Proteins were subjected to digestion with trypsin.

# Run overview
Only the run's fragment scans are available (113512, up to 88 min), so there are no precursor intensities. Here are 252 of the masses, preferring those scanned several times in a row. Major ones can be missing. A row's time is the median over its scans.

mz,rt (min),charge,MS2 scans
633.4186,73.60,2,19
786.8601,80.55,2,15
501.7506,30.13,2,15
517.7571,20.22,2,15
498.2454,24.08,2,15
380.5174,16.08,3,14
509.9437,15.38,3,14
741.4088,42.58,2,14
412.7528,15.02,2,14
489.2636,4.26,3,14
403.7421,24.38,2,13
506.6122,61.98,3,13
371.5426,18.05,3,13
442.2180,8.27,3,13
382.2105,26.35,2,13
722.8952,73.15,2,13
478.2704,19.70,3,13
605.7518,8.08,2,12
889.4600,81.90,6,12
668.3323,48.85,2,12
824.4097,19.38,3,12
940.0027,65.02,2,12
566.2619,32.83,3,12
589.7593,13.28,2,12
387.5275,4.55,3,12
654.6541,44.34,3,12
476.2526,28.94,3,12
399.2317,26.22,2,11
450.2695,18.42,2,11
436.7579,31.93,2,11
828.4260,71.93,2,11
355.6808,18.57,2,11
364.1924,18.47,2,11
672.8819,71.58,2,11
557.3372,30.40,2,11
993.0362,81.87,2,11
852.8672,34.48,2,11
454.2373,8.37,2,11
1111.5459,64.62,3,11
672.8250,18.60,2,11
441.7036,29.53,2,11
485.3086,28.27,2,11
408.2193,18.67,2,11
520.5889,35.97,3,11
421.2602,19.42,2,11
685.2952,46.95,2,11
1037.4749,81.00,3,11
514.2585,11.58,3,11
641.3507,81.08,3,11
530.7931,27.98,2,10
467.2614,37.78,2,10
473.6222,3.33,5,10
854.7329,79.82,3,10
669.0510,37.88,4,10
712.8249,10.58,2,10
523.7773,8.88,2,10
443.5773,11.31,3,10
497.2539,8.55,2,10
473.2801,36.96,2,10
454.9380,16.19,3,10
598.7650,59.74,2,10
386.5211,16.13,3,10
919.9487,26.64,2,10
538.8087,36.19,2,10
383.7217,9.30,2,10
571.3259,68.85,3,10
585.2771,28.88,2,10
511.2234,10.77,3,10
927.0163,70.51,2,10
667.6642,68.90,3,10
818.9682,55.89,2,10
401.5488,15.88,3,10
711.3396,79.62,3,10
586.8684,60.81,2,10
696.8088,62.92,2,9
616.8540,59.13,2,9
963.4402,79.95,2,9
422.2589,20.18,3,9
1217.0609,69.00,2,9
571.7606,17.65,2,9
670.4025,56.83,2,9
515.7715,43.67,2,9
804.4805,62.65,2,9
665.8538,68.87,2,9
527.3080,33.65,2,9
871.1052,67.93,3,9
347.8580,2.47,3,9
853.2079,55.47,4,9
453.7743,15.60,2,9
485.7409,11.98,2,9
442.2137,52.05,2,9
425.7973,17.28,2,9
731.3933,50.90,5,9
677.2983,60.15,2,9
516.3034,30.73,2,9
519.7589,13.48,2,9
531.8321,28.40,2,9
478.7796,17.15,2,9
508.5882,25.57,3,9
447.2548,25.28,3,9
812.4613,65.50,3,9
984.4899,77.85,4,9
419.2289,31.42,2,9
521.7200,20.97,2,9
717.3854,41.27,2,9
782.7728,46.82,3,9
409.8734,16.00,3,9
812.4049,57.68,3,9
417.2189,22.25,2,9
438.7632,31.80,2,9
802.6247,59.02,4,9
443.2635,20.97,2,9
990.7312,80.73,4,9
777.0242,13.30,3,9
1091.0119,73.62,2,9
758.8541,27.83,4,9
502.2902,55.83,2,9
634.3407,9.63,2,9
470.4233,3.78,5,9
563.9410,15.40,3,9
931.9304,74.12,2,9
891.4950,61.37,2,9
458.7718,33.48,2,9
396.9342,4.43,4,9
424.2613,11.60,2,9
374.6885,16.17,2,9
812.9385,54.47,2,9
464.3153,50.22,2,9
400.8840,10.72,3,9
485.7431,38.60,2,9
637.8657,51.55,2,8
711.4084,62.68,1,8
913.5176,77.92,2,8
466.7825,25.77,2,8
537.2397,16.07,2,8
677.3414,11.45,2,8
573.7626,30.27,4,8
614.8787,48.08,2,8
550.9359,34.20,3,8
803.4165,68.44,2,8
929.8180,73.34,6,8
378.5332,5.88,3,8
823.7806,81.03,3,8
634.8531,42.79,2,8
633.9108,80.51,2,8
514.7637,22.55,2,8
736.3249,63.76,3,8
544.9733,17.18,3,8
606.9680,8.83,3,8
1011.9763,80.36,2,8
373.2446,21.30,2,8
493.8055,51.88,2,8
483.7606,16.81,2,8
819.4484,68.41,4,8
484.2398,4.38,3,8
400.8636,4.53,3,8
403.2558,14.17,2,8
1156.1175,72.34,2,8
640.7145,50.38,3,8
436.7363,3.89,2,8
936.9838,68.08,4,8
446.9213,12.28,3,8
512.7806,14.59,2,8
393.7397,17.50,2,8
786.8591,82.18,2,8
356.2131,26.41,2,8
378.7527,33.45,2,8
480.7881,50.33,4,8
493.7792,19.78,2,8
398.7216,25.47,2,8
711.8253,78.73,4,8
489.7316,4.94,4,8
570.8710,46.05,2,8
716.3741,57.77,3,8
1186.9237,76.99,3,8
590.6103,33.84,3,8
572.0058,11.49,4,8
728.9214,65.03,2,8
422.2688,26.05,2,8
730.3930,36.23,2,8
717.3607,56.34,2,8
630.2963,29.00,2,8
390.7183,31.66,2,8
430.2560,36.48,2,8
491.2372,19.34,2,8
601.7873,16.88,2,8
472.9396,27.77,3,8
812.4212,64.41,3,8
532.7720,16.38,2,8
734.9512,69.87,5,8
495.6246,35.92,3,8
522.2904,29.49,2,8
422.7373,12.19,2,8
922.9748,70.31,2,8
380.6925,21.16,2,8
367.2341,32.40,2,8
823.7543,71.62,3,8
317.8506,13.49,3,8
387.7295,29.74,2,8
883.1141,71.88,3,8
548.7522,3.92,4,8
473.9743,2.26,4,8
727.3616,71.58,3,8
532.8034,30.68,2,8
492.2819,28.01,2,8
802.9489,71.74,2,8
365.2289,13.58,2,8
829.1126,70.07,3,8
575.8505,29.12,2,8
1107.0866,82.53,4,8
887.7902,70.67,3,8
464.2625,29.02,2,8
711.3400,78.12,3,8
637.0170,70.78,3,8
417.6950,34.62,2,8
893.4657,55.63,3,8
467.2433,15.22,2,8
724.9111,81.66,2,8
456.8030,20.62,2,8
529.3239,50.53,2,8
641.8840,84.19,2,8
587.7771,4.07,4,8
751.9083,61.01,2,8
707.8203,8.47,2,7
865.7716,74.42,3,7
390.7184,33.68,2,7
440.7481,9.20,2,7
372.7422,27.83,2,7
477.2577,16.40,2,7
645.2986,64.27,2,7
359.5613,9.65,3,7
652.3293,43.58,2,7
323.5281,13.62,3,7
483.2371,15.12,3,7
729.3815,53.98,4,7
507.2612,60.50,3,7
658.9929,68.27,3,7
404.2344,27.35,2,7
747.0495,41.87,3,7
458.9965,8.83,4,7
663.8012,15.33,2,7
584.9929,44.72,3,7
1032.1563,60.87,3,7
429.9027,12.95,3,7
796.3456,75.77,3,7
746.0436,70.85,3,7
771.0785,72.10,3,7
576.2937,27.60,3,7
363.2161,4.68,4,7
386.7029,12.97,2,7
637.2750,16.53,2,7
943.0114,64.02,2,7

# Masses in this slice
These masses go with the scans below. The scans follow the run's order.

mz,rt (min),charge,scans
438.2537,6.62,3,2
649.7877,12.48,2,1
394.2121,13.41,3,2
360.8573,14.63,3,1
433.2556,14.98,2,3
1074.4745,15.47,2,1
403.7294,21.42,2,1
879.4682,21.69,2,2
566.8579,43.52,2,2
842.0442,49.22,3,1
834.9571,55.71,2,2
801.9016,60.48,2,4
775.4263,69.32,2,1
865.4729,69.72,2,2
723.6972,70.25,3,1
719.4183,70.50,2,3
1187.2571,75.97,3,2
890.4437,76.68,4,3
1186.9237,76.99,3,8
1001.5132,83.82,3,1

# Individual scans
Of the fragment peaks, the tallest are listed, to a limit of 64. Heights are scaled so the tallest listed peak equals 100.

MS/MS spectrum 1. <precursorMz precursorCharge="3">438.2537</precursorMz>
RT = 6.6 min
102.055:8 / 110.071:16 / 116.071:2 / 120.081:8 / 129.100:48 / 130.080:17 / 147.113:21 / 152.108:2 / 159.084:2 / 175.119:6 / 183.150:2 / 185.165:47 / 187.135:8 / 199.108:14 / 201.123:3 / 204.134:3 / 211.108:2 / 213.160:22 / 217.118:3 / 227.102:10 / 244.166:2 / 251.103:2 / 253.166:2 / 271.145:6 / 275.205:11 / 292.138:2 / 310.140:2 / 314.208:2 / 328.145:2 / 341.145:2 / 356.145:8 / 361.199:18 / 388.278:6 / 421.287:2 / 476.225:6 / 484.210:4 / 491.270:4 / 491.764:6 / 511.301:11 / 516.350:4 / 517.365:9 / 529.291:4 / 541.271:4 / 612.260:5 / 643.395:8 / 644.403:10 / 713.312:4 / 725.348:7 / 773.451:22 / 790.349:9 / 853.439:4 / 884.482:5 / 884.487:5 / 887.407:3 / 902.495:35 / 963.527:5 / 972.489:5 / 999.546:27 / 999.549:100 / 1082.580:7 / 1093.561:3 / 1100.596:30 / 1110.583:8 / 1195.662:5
Peak labels: a2 = 185.165, y7 = 902.495, y9 = 1100.596, y8 = 999.546, b2 = 213.160, y6 = 773.451, y1 = 147.113, y2 = 275.205, y5 = 644.403, int. PEE = 356.145, immonium E = 102.055, int. PEEQQL = 725.348, y9-H2O = 1082.580, y8-NH3^2 = 491.764, int. PEEQQ = 612.260, y7-H2O = 884.482, y10-H2O = 1195.662, y4 = 516.350, y8-H2O^2 = 491.270, b3 = 314.208
Plausible peptides: {"VLTPEEQQLKK": 0.99}

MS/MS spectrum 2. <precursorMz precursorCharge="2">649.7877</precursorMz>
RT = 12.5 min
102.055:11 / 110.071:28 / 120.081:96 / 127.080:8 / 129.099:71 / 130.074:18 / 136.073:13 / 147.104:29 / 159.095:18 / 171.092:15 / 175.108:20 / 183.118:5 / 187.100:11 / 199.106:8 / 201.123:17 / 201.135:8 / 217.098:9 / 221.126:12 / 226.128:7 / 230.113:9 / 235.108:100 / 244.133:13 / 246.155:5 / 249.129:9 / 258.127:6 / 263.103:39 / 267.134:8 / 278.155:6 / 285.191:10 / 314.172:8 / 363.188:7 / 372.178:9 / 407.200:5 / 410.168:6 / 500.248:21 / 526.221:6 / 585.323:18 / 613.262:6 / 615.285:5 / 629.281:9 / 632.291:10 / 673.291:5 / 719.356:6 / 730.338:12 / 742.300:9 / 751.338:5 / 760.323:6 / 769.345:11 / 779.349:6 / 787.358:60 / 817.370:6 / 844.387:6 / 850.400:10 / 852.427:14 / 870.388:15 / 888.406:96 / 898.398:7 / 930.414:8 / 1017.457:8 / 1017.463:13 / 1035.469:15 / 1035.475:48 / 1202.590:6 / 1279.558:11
Peak labels: a2 = 235.108, immonium F = 120.081, y8 = 888.406, y7 = 787.358, y9 = 1035.475, b2 = 263.103, immonium H = 110.071, y4 = 500.248, y8-H2O = 870.388, y9-H2O = 1017.463, y6 = 730.338, y7-H2O = 769.345, immonium E = 102.055, y3 = 363.188, b3 = 410.168
Plausible peptides: {"DFFTGTEHSEK as its M+1 isotope": 0.99}

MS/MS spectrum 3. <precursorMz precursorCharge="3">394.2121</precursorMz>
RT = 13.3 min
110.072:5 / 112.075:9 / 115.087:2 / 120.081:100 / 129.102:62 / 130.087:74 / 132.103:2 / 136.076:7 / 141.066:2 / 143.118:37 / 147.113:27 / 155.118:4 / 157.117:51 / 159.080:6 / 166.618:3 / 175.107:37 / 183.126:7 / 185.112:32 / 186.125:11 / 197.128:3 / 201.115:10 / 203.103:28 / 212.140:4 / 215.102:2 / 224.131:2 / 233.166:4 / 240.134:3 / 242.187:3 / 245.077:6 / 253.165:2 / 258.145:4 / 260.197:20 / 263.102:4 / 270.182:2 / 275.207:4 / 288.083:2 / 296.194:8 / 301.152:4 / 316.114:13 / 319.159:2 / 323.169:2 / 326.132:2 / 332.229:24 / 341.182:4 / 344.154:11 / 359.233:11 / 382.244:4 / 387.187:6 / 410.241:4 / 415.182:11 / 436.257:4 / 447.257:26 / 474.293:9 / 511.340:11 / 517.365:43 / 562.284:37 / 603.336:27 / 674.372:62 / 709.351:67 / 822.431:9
Peak labels: immonium F = 120.081, y1-NH3 = 130.087, y6 = 709.351, y1-H2O = 129.102, y5 = 562.284, a2 = 175.107, b2 = 203.103, y1 = 147.113, y4 = 447.257, y3 = 332.229, int. GK = 186.125, y7 = 822.431, int. FD = 263.102, y2 = 275.207, int. TVG = 258.145, int. DGK = 301.152, b4-H2O = 341.182, y3^2 = 166.618, int. TVG-H2O = 240.134, y4^2 = 224.131, int. VGL = 270.182, int. DDG = 288.083
Plausible peptides: {"TTVGLFDDGKK": 0.99}

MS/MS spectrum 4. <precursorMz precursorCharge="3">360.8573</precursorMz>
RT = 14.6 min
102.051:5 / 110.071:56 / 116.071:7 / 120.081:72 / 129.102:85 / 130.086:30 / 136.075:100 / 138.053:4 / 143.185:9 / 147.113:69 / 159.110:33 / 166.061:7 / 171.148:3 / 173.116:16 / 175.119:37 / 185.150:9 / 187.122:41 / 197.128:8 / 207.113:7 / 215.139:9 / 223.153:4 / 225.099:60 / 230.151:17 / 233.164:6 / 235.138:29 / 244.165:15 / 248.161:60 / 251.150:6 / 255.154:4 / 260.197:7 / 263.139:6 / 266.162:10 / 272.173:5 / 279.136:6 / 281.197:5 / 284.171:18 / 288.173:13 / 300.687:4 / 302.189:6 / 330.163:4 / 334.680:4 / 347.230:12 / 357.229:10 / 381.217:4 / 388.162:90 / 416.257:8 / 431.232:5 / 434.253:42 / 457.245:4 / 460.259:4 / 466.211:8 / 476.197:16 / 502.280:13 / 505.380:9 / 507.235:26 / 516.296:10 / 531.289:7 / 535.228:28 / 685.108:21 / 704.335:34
Peak labels: nothing assigned
Plausible peptides: unassigned

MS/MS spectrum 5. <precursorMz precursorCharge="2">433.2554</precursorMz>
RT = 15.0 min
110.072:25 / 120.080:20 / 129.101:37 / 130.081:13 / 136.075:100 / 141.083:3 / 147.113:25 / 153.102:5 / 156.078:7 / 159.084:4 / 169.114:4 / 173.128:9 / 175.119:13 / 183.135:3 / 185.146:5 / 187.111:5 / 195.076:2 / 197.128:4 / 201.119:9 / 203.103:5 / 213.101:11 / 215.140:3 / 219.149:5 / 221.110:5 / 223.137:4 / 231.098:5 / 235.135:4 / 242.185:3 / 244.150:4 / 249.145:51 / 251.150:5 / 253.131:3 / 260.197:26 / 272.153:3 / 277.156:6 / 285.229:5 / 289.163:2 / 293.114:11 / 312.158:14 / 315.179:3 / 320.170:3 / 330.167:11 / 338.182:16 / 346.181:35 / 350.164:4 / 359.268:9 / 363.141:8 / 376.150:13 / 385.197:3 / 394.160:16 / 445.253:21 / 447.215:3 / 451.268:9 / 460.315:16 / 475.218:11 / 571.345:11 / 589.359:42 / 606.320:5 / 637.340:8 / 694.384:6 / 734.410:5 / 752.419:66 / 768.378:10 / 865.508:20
Peak labels: immonium Y = 136.075, y6 = 752.419, y5 = 589.359, y1-H2O = 129.101, y2 = 260.197, y1 = 147.113, p = 865.508, int. YET = 394.160, y4 = 460.315, int. ETV-H2O = 312.158, int. YET-H2O = 376.150, y5-H2O = 571.345, int. ETV = 330.167, y3 = 359.268, b2 = 277.156, b5 = 606.320, y6-H2O = 734.410
Plausible peptides: {"IYETVLK": 0.99}

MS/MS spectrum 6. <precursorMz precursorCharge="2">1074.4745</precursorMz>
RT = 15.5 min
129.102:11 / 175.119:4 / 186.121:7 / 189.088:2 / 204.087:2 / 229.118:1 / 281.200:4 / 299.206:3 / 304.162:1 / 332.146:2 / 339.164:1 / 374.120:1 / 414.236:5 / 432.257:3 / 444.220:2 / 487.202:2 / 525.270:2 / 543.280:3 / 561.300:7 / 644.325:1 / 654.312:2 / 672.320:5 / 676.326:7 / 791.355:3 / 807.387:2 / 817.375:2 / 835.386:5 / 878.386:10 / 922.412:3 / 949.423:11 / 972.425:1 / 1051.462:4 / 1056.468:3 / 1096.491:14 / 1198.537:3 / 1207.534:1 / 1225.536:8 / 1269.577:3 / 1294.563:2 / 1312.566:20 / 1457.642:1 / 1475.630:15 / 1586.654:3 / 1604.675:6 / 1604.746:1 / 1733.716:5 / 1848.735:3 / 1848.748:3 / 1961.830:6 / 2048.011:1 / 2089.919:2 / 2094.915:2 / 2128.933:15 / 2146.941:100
Peak labels: p = 2146.941, y11 = 1312.566, y12 = 1475.630, y9 = 1096.491, y8 = 949.423, y7 = 878.386, y10 = 1225.536, y5 = 676.326, y4 = 561.300, y13 = 1604.675, y16 = 1961.830, b4 = 414.236, y14 = 1733.716, b6 = 672.320, b7 = 835.386, b9 = 1051.462, y1 = 175.119, b3-H2O = 281.200, b5 = 543.280, y6 = 791.355, y15 = 1848.735, b10 = 1198.537, b11 = 1269.577, b3 = 299.206, b14 = 1586.654, b8 = 922.412, y3 = 432.257, b7-H2O = 817.375, a7 = 807.387, y17 = 2089.919, y11-H2O = 1294.563, b6-H2O = 654.312, b5-H2O = 525.270, int. LDEE = 487.202, int. DEE = 374.120, y2 = 304.162, int. LD = 229.118, a6 = 644.325, y10-H2O = 1207.534
Plausible peptides: {"GKLDEEYSEFASDDEKER as its M+1 isotope": 0.99}

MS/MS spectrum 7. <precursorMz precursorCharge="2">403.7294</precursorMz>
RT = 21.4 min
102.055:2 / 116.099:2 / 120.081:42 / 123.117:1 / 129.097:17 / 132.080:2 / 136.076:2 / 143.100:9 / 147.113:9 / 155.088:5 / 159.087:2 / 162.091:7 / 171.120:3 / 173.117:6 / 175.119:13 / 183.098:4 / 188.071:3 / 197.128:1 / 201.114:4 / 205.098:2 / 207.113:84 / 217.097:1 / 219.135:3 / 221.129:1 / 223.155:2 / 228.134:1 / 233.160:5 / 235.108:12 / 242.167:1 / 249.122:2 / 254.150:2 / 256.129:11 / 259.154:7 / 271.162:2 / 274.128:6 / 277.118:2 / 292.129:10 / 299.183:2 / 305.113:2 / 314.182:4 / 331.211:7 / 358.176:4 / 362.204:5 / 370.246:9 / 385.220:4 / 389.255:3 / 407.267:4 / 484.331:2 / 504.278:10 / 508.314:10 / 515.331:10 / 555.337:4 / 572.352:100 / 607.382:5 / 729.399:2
Peak labels: y6 = 572.352, a2 = 207.113, immonium F = 120.081, y1 = 175.119, b2 = 235.108, y5 = 515.331, b3 = 292.129, y3 = 331.211, y3-NH3 = 314.182, y4-NH3 = 385.220, int. FG = 205.098, int. AGV = 228.134, b2-H2O = 217.097
Plausible peptides: {"SFGLAGVR": 0.85, "something else": 0.15}

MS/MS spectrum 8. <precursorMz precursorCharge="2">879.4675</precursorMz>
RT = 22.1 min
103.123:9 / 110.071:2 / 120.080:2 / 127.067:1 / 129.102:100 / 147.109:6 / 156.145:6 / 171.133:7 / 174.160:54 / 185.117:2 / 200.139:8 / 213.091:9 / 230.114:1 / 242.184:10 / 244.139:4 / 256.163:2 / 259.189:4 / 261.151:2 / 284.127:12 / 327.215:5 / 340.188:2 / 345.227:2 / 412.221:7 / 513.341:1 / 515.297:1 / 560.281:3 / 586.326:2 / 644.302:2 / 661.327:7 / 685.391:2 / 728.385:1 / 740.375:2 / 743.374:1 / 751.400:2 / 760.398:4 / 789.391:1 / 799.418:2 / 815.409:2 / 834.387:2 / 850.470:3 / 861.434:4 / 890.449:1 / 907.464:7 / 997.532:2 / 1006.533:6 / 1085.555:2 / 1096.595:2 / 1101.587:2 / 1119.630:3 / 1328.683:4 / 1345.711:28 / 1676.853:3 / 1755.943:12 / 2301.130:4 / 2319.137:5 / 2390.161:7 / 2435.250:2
Peak labels: y1-H2O = 129.102, y12 = 1345.711, b3 = 284.127, b2 = 213.091, y8 = 907.464, y6 = 661.327, b4 = 412.221, y9 = 1006.533, y7 = 760.398, y12-NH3 = 1328.683, y10 = 1119.630, b8 = 850.470, y5 = 560.281, b7 = 751.400, int. PEI = 340.188, b9 = 997.532, int. PEIVF = 586.326, y2 = 261.151, y6-NH3 = 644.302, b14-NH3^2 = 740.375, b10 = 1096.595, immonium F = 120.080, int. PEIVFV = 685.391, y8-NH3 = 890.449, y7-NH3 = 743.374
Plausible peptides: {"PDAKPEIVFVTGNQNK as its M+1 isotope": 0.99}

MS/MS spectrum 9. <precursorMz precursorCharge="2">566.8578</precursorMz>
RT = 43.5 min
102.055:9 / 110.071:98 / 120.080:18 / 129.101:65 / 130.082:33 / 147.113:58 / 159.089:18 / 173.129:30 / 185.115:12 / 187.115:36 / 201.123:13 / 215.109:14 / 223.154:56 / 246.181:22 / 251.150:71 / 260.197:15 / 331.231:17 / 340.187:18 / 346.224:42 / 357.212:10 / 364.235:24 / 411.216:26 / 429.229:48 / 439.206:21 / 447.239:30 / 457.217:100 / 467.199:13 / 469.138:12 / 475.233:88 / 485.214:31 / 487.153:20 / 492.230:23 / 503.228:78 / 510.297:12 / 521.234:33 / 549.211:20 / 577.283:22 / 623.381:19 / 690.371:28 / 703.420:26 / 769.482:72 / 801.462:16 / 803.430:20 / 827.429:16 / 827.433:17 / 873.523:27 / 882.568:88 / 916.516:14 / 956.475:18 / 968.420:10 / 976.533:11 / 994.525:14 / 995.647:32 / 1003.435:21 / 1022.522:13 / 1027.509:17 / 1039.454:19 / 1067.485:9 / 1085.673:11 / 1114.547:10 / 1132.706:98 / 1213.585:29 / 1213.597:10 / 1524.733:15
Peak labels: immonium H = 110.071, p = 1132.706, y8 = 882.568, y7 = 769.482, b2 = 251.150, y1-H2O = 129.101, y1 = 147.113, a2 = 223.154, b3-H2O = 346.224, y9 = 995.647, b8 = 873.523, b6 = 703.420, b3 = 364.235, int. PELVAL = 623.381, int. LPE = 340.187, y3 = 331.231, y2 = 260.197, immonium E = 102.055
Plausible peptides: {"HLLPELVALK": 0.99}

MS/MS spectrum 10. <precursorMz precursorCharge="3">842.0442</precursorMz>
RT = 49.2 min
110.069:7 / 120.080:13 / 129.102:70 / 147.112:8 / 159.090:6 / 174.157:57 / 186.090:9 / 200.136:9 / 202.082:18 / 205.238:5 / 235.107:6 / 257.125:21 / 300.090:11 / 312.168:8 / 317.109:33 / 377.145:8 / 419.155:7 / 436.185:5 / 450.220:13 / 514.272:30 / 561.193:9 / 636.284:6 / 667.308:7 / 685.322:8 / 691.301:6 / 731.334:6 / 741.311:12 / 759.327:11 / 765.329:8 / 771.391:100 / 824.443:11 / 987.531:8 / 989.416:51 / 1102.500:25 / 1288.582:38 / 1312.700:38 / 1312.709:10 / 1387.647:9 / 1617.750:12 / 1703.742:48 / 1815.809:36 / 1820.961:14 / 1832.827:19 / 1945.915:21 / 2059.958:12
Peak labels: y1-H2O = 129.102, y9 = 989.416, y11 = 1288.582, y16-NH3 = 1815.809, b3 = 317.109, y10 = 1102.500, y17 = 1945.915, y16 = 1832.827, b2 = 202.082, y4 = 450.220, immonium F = 120.080, y18 = 2059.958, y14 = 1617.750, b5-NH3 = 561.193, y12 = 1387.647, y12-H2O^2 = 685.322, y1 = 147.112, y7 = 765.329, int. NDF = 377.145, immonium H = 110.069, immonium W = 159.090, y6 = 636.284, b6 = 691.301
Plausible peptides: {"SNDFNLQSTEVWLHSEADSSEK as its M+1 isotope": 0.90, "SNDFN[Deamidated]LQSTEVWLHSEADSSEK": 0.05}
The extra dalton could be deamidation or an isotope peak.

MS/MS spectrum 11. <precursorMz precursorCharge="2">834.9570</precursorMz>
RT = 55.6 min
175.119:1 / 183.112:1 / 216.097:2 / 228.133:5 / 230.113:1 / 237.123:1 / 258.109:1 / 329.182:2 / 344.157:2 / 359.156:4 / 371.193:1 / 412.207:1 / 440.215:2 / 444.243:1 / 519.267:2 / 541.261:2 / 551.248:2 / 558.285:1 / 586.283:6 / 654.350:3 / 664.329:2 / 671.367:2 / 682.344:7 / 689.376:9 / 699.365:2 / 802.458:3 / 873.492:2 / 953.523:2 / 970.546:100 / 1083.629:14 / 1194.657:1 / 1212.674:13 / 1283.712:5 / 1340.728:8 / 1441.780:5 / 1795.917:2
Peak labels: nothing assigned
Plausible peptides: unidentified

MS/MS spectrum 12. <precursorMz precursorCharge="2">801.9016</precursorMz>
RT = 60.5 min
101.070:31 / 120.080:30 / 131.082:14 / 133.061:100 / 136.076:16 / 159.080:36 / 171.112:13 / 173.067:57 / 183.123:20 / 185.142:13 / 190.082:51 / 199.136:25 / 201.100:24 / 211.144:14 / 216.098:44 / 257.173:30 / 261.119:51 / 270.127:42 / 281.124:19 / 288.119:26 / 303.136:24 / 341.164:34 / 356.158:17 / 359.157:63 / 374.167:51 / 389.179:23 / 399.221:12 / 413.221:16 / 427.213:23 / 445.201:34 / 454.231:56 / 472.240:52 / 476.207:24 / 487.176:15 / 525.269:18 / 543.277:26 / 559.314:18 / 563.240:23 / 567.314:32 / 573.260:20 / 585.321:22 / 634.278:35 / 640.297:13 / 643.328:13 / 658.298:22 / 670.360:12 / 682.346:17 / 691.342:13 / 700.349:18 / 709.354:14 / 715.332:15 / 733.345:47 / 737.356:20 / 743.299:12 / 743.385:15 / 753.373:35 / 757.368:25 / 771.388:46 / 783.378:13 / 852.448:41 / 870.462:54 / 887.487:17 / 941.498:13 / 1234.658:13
Peak labels: y1 = 133.061, b4 = 359.157, b5-H2O = 454.231, b9 = 870.462, b5 = 472.240, y2 = 190.082, int. ASSQ = 374.167, y3 = 261.119, y8 = 733.345, b8 = 771.388, int. SQ = 216.098, b9-H2O = 852.448, b2 = 159.080, y7 = 634.278, b8-H2O = 753.373, b6-H2O = 567.314, immonium Q = 101.070, b3 = 288.119, y5 = 476.207, y6 = 563.240, y4 = 389.179, b6 = 585.321, b7 = 700.349, b7-H2O = 682.346, y8-H2O = 715.332, a2 = 131.082, int. AV = 171.112, int. LDAV = 399.221
Plausible peptides: {"GTEALLDAVVASSQAGN": 0.99}

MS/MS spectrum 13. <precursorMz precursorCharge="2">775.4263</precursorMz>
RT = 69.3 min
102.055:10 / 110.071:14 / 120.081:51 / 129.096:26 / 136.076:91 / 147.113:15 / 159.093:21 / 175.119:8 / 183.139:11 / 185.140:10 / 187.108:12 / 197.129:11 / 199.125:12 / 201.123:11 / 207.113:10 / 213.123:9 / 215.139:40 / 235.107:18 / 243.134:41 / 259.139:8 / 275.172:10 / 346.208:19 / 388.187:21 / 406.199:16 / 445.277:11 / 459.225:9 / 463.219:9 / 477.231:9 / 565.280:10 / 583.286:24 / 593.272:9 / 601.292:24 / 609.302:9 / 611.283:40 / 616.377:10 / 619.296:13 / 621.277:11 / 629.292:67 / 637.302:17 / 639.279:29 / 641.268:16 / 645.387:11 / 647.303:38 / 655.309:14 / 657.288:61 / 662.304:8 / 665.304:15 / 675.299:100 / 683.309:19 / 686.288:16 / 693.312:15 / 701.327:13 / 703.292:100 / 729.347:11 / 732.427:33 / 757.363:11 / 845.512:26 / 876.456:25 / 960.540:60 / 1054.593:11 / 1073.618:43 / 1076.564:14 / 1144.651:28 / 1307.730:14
Peak labels: immonium Y = 136.076, y10 = 960.540, y11 = 1073.618, b2 = 243.134, a2 = 215.139, y8 = 732.427, y12 = 1144.651, y9 = 845.512, b3-H2O = 388.187, y4 = 346.208, b3 = 406.199, y1 = 147.113, y13 = 1307.730, y7 = 645.387, y2-NH3 = 201.123, y5 = 445.277, y3 = 275.172, a1 = 102.055, b4 = 477.231, b4-H2O = 459.225, int. YALD = 463.219
Plausible peptides: {"ELYALDLSSLVAGAK": 0.99}

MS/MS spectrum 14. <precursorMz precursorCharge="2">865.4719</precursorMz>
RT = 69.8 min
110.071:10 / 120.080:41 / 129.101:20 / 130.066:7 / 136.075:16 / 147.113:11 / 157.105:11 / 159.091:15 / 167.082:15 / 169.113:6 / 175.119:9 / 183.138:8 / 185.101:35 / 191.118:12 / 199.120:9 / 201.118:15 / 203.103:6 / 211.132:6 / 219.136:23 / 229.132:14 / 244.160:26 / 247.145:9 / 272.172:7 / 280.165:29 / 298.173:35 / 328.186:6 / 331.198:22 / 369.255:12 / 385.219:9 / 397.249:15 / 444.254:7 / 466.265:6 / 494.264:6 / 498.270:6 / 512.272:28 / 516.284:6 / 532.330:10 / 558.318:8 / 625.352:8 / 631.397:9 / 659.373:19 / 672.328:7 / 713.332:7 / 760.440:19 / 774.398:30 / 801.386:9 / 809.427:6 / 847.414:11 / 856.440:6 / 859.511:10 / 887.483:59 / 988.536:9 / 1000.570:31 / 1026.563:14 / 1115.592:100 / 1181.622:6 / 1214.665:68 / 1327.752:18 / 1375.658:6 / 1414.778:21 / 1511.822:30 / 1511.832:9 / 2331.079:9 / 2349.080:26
Peak labels: y10 = 1115.592, y11 = 1214.665, y8 = 887.483, immonium F = 120.080, y9 = 1000.570, y7 = 774.398, int. PSLVD = 512.272, y3 = 331.198, y13 = 1414.778, y1-H2O = 129.101, y6 = 659.373, y12 = 1327.752, a2 = 191.118, y1 = 147.113, y14 = 1511.832, int. PSLVDI = 625.352, y5 = 558.318, b5-H2O = 498.270, int. LVD = 328.186, b5 = 516.284
Plausible peptides: {"FAPSLVDIIDTNISPK": 0.99}

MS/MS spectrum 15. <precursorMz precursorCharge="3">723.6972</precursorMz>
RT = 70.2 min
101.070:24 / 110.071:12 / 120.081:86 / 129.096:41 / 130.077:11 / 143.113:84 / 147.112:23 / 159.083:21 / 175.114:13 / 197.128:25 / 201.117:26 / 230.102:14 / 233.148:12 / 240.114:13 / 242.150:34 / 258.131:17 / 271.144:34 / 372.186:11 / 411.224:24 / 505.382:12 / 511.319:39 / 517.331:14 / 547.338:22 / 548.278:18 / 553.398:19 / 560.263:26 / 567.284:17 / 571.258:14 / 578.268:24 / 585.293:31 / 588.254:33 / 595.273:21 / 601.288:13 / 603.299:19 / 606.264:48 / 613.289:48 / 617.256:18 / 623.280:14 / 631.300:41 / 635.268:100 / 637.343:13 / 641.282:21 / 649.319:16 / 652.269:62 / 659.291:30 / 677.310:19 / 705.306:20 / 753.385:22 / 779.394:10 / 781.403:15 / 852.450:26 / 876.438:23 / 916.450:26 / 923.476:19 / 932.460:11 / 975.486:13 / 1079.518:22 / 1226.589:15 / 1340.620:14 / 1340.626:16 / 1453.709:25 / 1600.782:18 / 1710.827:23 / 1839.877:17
Peak labels: immonium F = 120.081, b3 = 242.150, y7 = 916.450, y11 = 1453.709, immonium Q = 101.070, y13-H2O = 1710.827, y1 = 147.112, y8 = 1079.518, y12 = 1600.782, y14-NH3 = 1839.877, y10 = 1340.626, y9 = 1226.589, immonium H = 110.071, y3-H2O = 372.186, y6 = 779.394
Plausible peptides: {"GIAAQQFLNFYHEFINEK": 0.99}

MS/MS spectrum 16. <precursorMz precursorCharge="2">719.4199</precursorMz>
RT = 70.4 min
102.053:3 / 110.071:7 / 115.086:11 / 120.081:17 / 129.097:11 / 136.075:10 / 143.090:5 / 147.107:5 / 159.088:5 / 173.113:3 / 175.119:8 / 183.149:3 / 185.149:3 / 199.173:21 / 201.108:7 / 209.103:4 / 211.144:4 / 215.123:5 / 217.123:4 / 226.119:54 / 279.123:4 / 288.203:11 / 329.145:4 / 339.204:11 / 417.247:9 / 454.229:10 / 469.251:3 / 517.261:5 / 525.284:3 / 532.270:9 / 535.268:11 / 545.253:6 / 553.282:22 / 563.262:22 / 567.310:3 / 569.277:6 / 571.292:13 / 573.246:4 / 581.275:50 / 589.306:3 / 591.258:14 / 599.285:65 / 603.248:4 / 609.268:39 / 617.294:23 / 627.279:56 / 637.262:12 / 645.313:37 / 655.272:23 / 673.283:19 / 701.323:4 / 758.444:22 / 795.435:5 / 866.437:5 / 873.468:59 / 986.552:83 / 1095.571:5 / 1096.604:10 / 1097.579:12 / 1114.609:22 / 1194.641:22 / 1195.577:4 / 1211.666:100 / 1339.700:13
Peak labels: y10 = 1211.666, y8 = 986.552, y7 = 873.468, y10-NH3 = 1194.641, y9 = 1114.609, y6 = 758.444, y9-NH3 = 1097.579, y2 = 288.203, int. LPQ = 339.204, int. PQID = 454.229, y9-H2O = 1096.604, y3 = 417.247, y4 = 532.270, y1 = 175.119, int. PQIDI = 567.310
Plausible peptides: {"LLPQIDILDEIR": 0.99}

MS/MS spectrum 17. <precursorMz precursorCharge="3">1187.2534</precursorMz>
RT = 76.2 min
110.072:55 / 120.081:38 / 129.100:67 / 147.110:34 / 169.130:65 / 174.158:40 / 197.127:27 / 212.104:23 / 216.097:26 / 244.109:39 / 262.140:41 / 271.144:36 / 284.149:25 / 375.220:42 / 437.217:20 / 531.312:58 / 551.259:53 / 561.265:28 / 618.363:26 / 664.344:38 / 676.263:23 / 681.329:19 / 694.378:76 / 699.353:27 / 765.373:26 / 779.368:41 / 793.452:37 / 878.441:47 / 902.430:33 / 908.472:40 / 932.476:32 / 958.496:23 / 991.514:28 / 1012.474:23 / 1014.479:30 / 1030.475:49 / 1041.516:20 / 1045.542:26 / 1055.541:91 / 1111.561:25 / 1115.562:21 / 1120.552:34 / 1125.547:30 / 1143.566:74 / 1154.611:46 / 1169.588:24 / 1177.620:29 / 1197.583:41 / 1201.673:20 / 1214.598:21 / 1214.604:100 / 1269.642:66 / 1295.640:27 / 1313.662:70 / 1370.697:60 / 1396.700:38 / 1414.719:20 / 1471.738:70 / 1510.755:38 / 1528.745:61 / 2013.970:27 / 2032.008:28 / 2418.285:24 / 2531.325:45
Peak labels: y9 = 1055.541, y6 = 694.378, b9 = 1143.566, b11 = 1313.662, y13 = 1471.738, y11 = 1269.642, b13 = 1528.745, y12 = 1370.697, y5 = 531.312, immonium H = 110.072, b8 = 1030.475, y10 = 1154.611, y3 = 375.220, b10-NH3 = 1197.583, y2 = 262.140, y8 = 908.472, b13-H2O = 1510.755, b12-H2O = 1396.700, immonium F = 120.081, y7 = 793.452, y1 = 147.110, b7 = 902.430, b9-H2O = 1125.547, y18 = 2032.008, int. PVSNY = 561.265, int. PV = 197.127, b11-H2O = 1295.640, b12-NH3^2 = 699.353, y18-H2O = 2013.970, a2 = 216.097, b8-H2O = 1012.474, int. NP = 212.104, a9 = 1115.562, b10 = 1214.598, b12 = 1414.719
Plausible peptides: {"ENLFFNHQLAVTNPVSNYTTN[Deamidated]VFDVYGVIDK": 0.99}

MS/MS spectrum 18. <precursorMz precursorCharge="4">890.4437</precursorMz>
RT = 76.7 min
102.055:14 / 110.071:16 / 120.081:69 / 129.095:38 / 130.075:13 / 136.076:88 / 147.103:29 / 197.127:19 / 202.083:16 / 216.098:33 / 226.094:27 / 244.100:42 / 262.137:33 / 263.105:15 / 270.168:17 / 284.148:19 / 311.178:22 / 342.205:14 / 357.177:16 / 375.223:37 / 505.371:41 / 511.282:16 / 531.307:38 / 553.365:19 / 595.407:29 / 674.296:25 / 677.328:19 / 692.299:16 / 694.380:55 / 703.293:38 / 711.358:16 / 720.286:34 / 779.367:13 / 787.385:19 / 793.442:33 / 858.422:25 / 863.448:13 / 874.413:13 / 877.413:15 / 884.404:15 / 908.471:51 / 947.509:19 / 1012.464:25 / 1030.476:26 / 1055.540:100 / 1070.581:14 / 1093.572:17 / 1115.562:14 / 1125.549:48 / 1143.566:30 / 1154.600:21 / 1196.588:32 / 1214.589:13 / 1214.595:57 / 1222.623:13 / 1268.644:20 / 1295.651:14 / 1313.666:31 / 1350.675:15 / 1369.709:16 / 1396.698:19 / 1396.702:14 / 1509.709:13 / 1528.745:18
Compared with scan 17, the neutral mass is about 0.99 Da lighter. Shared peaks include scan 17's y2, y3, y5, y6, y7, y8, y9 and y10. Moved by the same mass: that scan's y11 to 1268.644, y12 to 1369.709.
Peak labels: y9 = 1055.540, immonium Y = 136.076, immonium F = 120.081, b10 = 1214.595, y6 = 694.380, y8 = 908.471, b9-H2O = 1125.549, y5 = 531.307, y3 = 375.223, y2 = 262.137, a2 = 216.098, y7 = 793.442, b10-H2O = 1196.588, b11 = 1313.666, b9 = 1143.566, b8 = 1030.476, b8-H2O = 1012.464, y10 = 1154.600, y11 = 1268.644, int. PV = 197.127, b13 = 1528.745, immonium H = 110.071, y12 = 1369.709, int. SN = 202.083, b3 = 357.177, b7-H2O = 884.404, b12-H2O = 1396.702, a9 = 1115.562, b11-H2O = 1295.651, a1 = 102.055
Plausible peptides: {"ENLFFNHQLAVTNPVSNYTTNVFDVYGVIDK": 0.99}

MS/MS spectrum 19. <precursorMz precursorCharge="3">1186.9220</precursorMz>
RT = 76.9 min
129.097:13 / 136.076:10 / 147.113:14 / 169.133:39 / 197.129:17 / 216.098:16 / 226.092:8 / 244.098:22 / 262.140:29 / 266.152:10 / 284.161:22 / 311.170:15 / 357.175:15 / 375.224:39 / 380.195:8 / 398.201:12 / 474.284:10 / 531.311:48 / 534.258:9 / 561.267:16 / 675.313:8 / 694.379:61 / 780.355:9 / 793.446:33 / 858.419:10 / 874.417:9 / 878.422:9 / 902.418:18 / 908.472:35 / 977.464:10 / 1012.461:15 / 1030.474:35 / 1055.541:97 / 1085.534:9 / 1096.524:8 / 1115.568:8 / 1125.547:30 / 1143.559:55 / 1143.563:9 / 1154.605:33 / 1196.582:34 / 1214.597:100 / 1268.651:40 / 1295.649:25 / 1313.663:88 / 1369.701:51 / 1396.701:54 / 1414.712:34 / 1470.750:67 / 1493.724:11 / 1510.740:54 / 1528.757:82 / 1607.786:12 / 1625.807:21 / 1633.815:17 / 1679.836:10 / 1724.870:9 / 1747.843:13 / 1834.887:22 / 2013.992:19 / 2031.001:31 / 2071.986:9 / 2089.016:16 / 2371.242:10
The same neutral mass as scan 18, at another charge and at about the same time. The peaks in common include that scan's y5, y6, y7, y8, y9, y10, y11 and y12.
Peak labels: b10 = 1214.597, y9 = 1055.541, b11 = 1313.663, b13 = 1528.757, y13 = 1470.750, y6 = 694.379, b9 = 1143.559, b12-H2O = 1396.701, b13-H2O = 1510.740, y12 = 1369.701, y5 = 531.311, y11 = 1268.651, int. PV-CO = 169.133, y3 = 375.224, b8 = 1030.474, y8 = 908.472, b12 = 1414.712, b10-H2O = 1196.582, y7 = 793.446, y10 = 1154.605, y18 = 2031.001, b9-H2O = 1125.547, y2 = 262.140, b11-H2O = 1295.649, y16 = 1834.887, int. PVS = 284.161, b14 = 1625.807, y18-NH3 = 2013.992, b7 = 902.418, int. PV = 197.129, y14 = 1633.815, int. PVSNY = 561.267, a2 = 216.098, b18 = 2089.016, b8-H2O = 1012.461, b3 = 357.175, int. NPV = 311.170, y1 = 147.113, y15 = 1747.843, int. NPVS = 398.201, b14-H2O = 1607.786, immonium Y = 136.076, int. PVS-H2O = 266.152, b15 = 1724.870, a7 = 874.417, b18-NH3 = 2071.986, a9 = 1115.568
Plausible peptides: {"ENLFFNHQLAVTNPVSNYTTNVFDVYGVIDK": 0.99}

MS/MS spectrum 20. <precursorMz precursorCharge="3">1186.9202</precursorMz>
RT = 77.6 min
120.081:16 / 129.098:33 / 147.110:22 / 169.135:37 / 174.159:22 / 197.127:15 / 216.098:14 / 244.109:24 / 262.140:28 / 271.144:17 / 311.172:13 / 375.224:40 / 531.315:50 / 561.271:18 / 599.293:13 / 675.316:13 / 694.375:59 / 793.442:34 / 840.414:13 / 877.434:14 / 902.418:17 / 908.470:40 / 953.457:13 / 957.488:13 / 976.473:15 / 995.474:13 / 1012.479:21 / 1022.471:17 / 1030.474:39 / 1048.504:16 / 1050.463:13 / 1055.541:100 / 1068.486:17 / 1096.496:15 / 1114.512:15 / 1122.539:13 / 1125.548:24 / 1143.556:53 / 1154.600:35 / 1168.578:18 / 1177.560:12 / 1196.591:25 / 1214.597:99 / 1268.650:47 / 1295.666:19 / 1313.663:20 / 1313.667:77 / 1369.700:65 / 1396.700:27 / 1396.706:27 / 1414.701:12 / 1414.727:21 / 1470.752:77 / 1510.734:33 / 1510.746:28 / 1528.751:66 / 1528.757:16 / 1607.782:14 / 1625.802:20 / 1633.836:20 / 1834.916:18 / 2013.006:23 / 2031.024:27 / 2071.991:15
Same precursor as scan 19. Shared peaks include scan 19's y7, y8, y9, y10, y11, y12, y13 and y18.
Peak labels: y9 = 1055.541, b10 = 1214.597, y13 = 1470.752, y12 = 1369.700, y6 = 694.375, b9 = 1143.556, y5 = 531.315, y11 = 1268.650, y8 = 908.470, y3 = 375.224, b8 = 1030.474, int. PV-CO = 169.135, y10 = 1154.600, y7 = 793.442, b13-H2O = 1510.746, y2 = 262.140, y18 = 2031.024, b12-H2O = 1396.700, b10-H2O = 1196.591, b9-H2O = 1125.548, y18-H2O = 2013.006, y1 = 147.110, b11 = 1313.663, b14 = 1625.802, b11-H2O = 1295.666, b7 = 902.418, immonium F = 120.081, b13 = 1528.757, int. PV = 197.127, b18-NH3 = 2071.991, a2 = 216.098, b14-H2O = 1607.782, int. NPV = 311.172, b10-NH3^2 = 599.293, b12 = 1414.701
Plausible peptides: {"ENLFFNHQLAVTNPVSNYTTNVFDVYGVIDK": 0.99}

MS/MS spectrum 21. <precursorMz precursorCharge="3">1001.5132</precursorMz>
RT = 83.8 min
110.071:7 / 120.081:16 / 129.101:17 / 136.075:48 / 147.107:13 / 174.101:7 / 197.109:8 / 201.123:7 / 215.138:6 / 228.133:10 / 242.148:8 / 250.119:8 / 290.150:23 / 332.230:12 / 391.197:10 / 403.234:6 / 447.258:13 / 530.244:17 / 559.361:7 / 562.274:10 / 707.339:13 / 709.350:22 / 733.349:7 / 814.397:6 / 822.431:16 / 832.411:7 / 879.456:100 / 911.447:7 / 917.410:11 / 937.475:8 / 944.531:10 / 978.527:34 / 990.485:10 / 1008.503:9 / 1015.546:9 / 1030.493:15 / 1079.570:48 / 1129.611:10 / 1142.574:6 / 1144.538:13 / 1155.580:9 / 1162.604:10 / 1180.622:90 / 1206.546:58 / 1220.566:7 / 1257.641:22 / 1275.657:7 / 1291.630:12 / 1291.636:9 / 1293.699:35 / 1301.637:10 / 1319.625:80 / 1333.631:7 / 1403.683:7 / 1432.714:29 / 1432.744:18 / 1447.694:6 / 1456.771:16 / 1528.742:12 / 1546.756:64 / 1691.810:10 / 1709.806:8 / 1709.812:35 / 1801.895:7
Against scan 3, the neutral mass is about 1821.90 Da heavier. The peaks in common include that scan's y3, y4, y6 and y7.
Peak labels: y8 = 879.456, y11 = 1180.622, b11 = 1319.625, b13 = 1546.756, b10 = 1206.546, y10 = 1079.570, immonium Y = 136.075, b14 = 1709.812, y12 = 1293.699, y9 = 978.527, b12 = 1432.714, b2 = 290.150, y6 = 709.350, y1-H2O = 129.101, y13 = 1456.771, immonium F = 120.081, y7 = 822.431, y4 = 447.258, b13-H2O = 1528.742, a11 = 1291.630, y3 = 332.230, int. LN = 228.133, int. W[Trp->Kynurenin]LS = 391.197, b14-H2O = 1691.810, y11-H2O = 1162.604, y23-H2O^2 = 1291.636, immonium H = 110.071, int. LS = 201.123, int. LT = 215.138, b3 = 403.234
Plausible peptides: {"VW[Trp->Kynurenin]LSFTHDTDILNYLTTVGLFDDGKK": 0.90}

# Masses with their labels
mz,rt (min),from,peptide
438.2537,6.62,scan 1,VLTPEEQQLKK
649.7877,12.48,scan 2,DFFTGTEHSEK as its M+1 isotope
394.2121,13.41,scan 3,TTVGLFDDGKK
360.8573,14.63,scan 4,no label
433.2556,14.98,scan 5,IYETVLK
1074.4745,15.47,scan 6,GKLDEEYSEFASDDEKER as its M+1 isotope
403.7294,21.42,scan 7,SFGLAGVR
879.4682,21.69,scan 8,PDAKPEIVFVTGNQNK as its M+1 isotope
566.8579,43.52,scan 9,HLLPELVALK
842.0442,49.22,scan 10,SNDFNLQSTEVWLHSEADSSEK as its M+1 isotope
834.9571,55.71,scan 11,no label
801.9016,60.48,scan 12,GTEALLDAVVASSQAGN
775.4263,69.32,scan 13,ELYALDLSSLVAGAK
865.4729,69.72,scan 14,FAPSLVDIIDTNISPK
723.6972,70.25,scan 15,GIAAQQFLNFYHEFINEK
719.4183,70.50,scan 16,LLPQIDILDEIR
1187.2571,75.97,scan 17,ENLFFNHQLAVTNPVSNYTTN[Deamidated]VFDVYGVIDK
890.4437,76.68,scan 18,ENLFFNHQLAVTNPVSNYTTNVFDVYGVIDK
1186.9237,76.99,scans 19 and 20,ENLFFNHQLAVTNPVSNYTTNVFDVYGVIDK
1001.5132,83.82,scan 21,VW[Trp->Kynurenin]LSFTHDTDILNYLTTVGLFDDGKK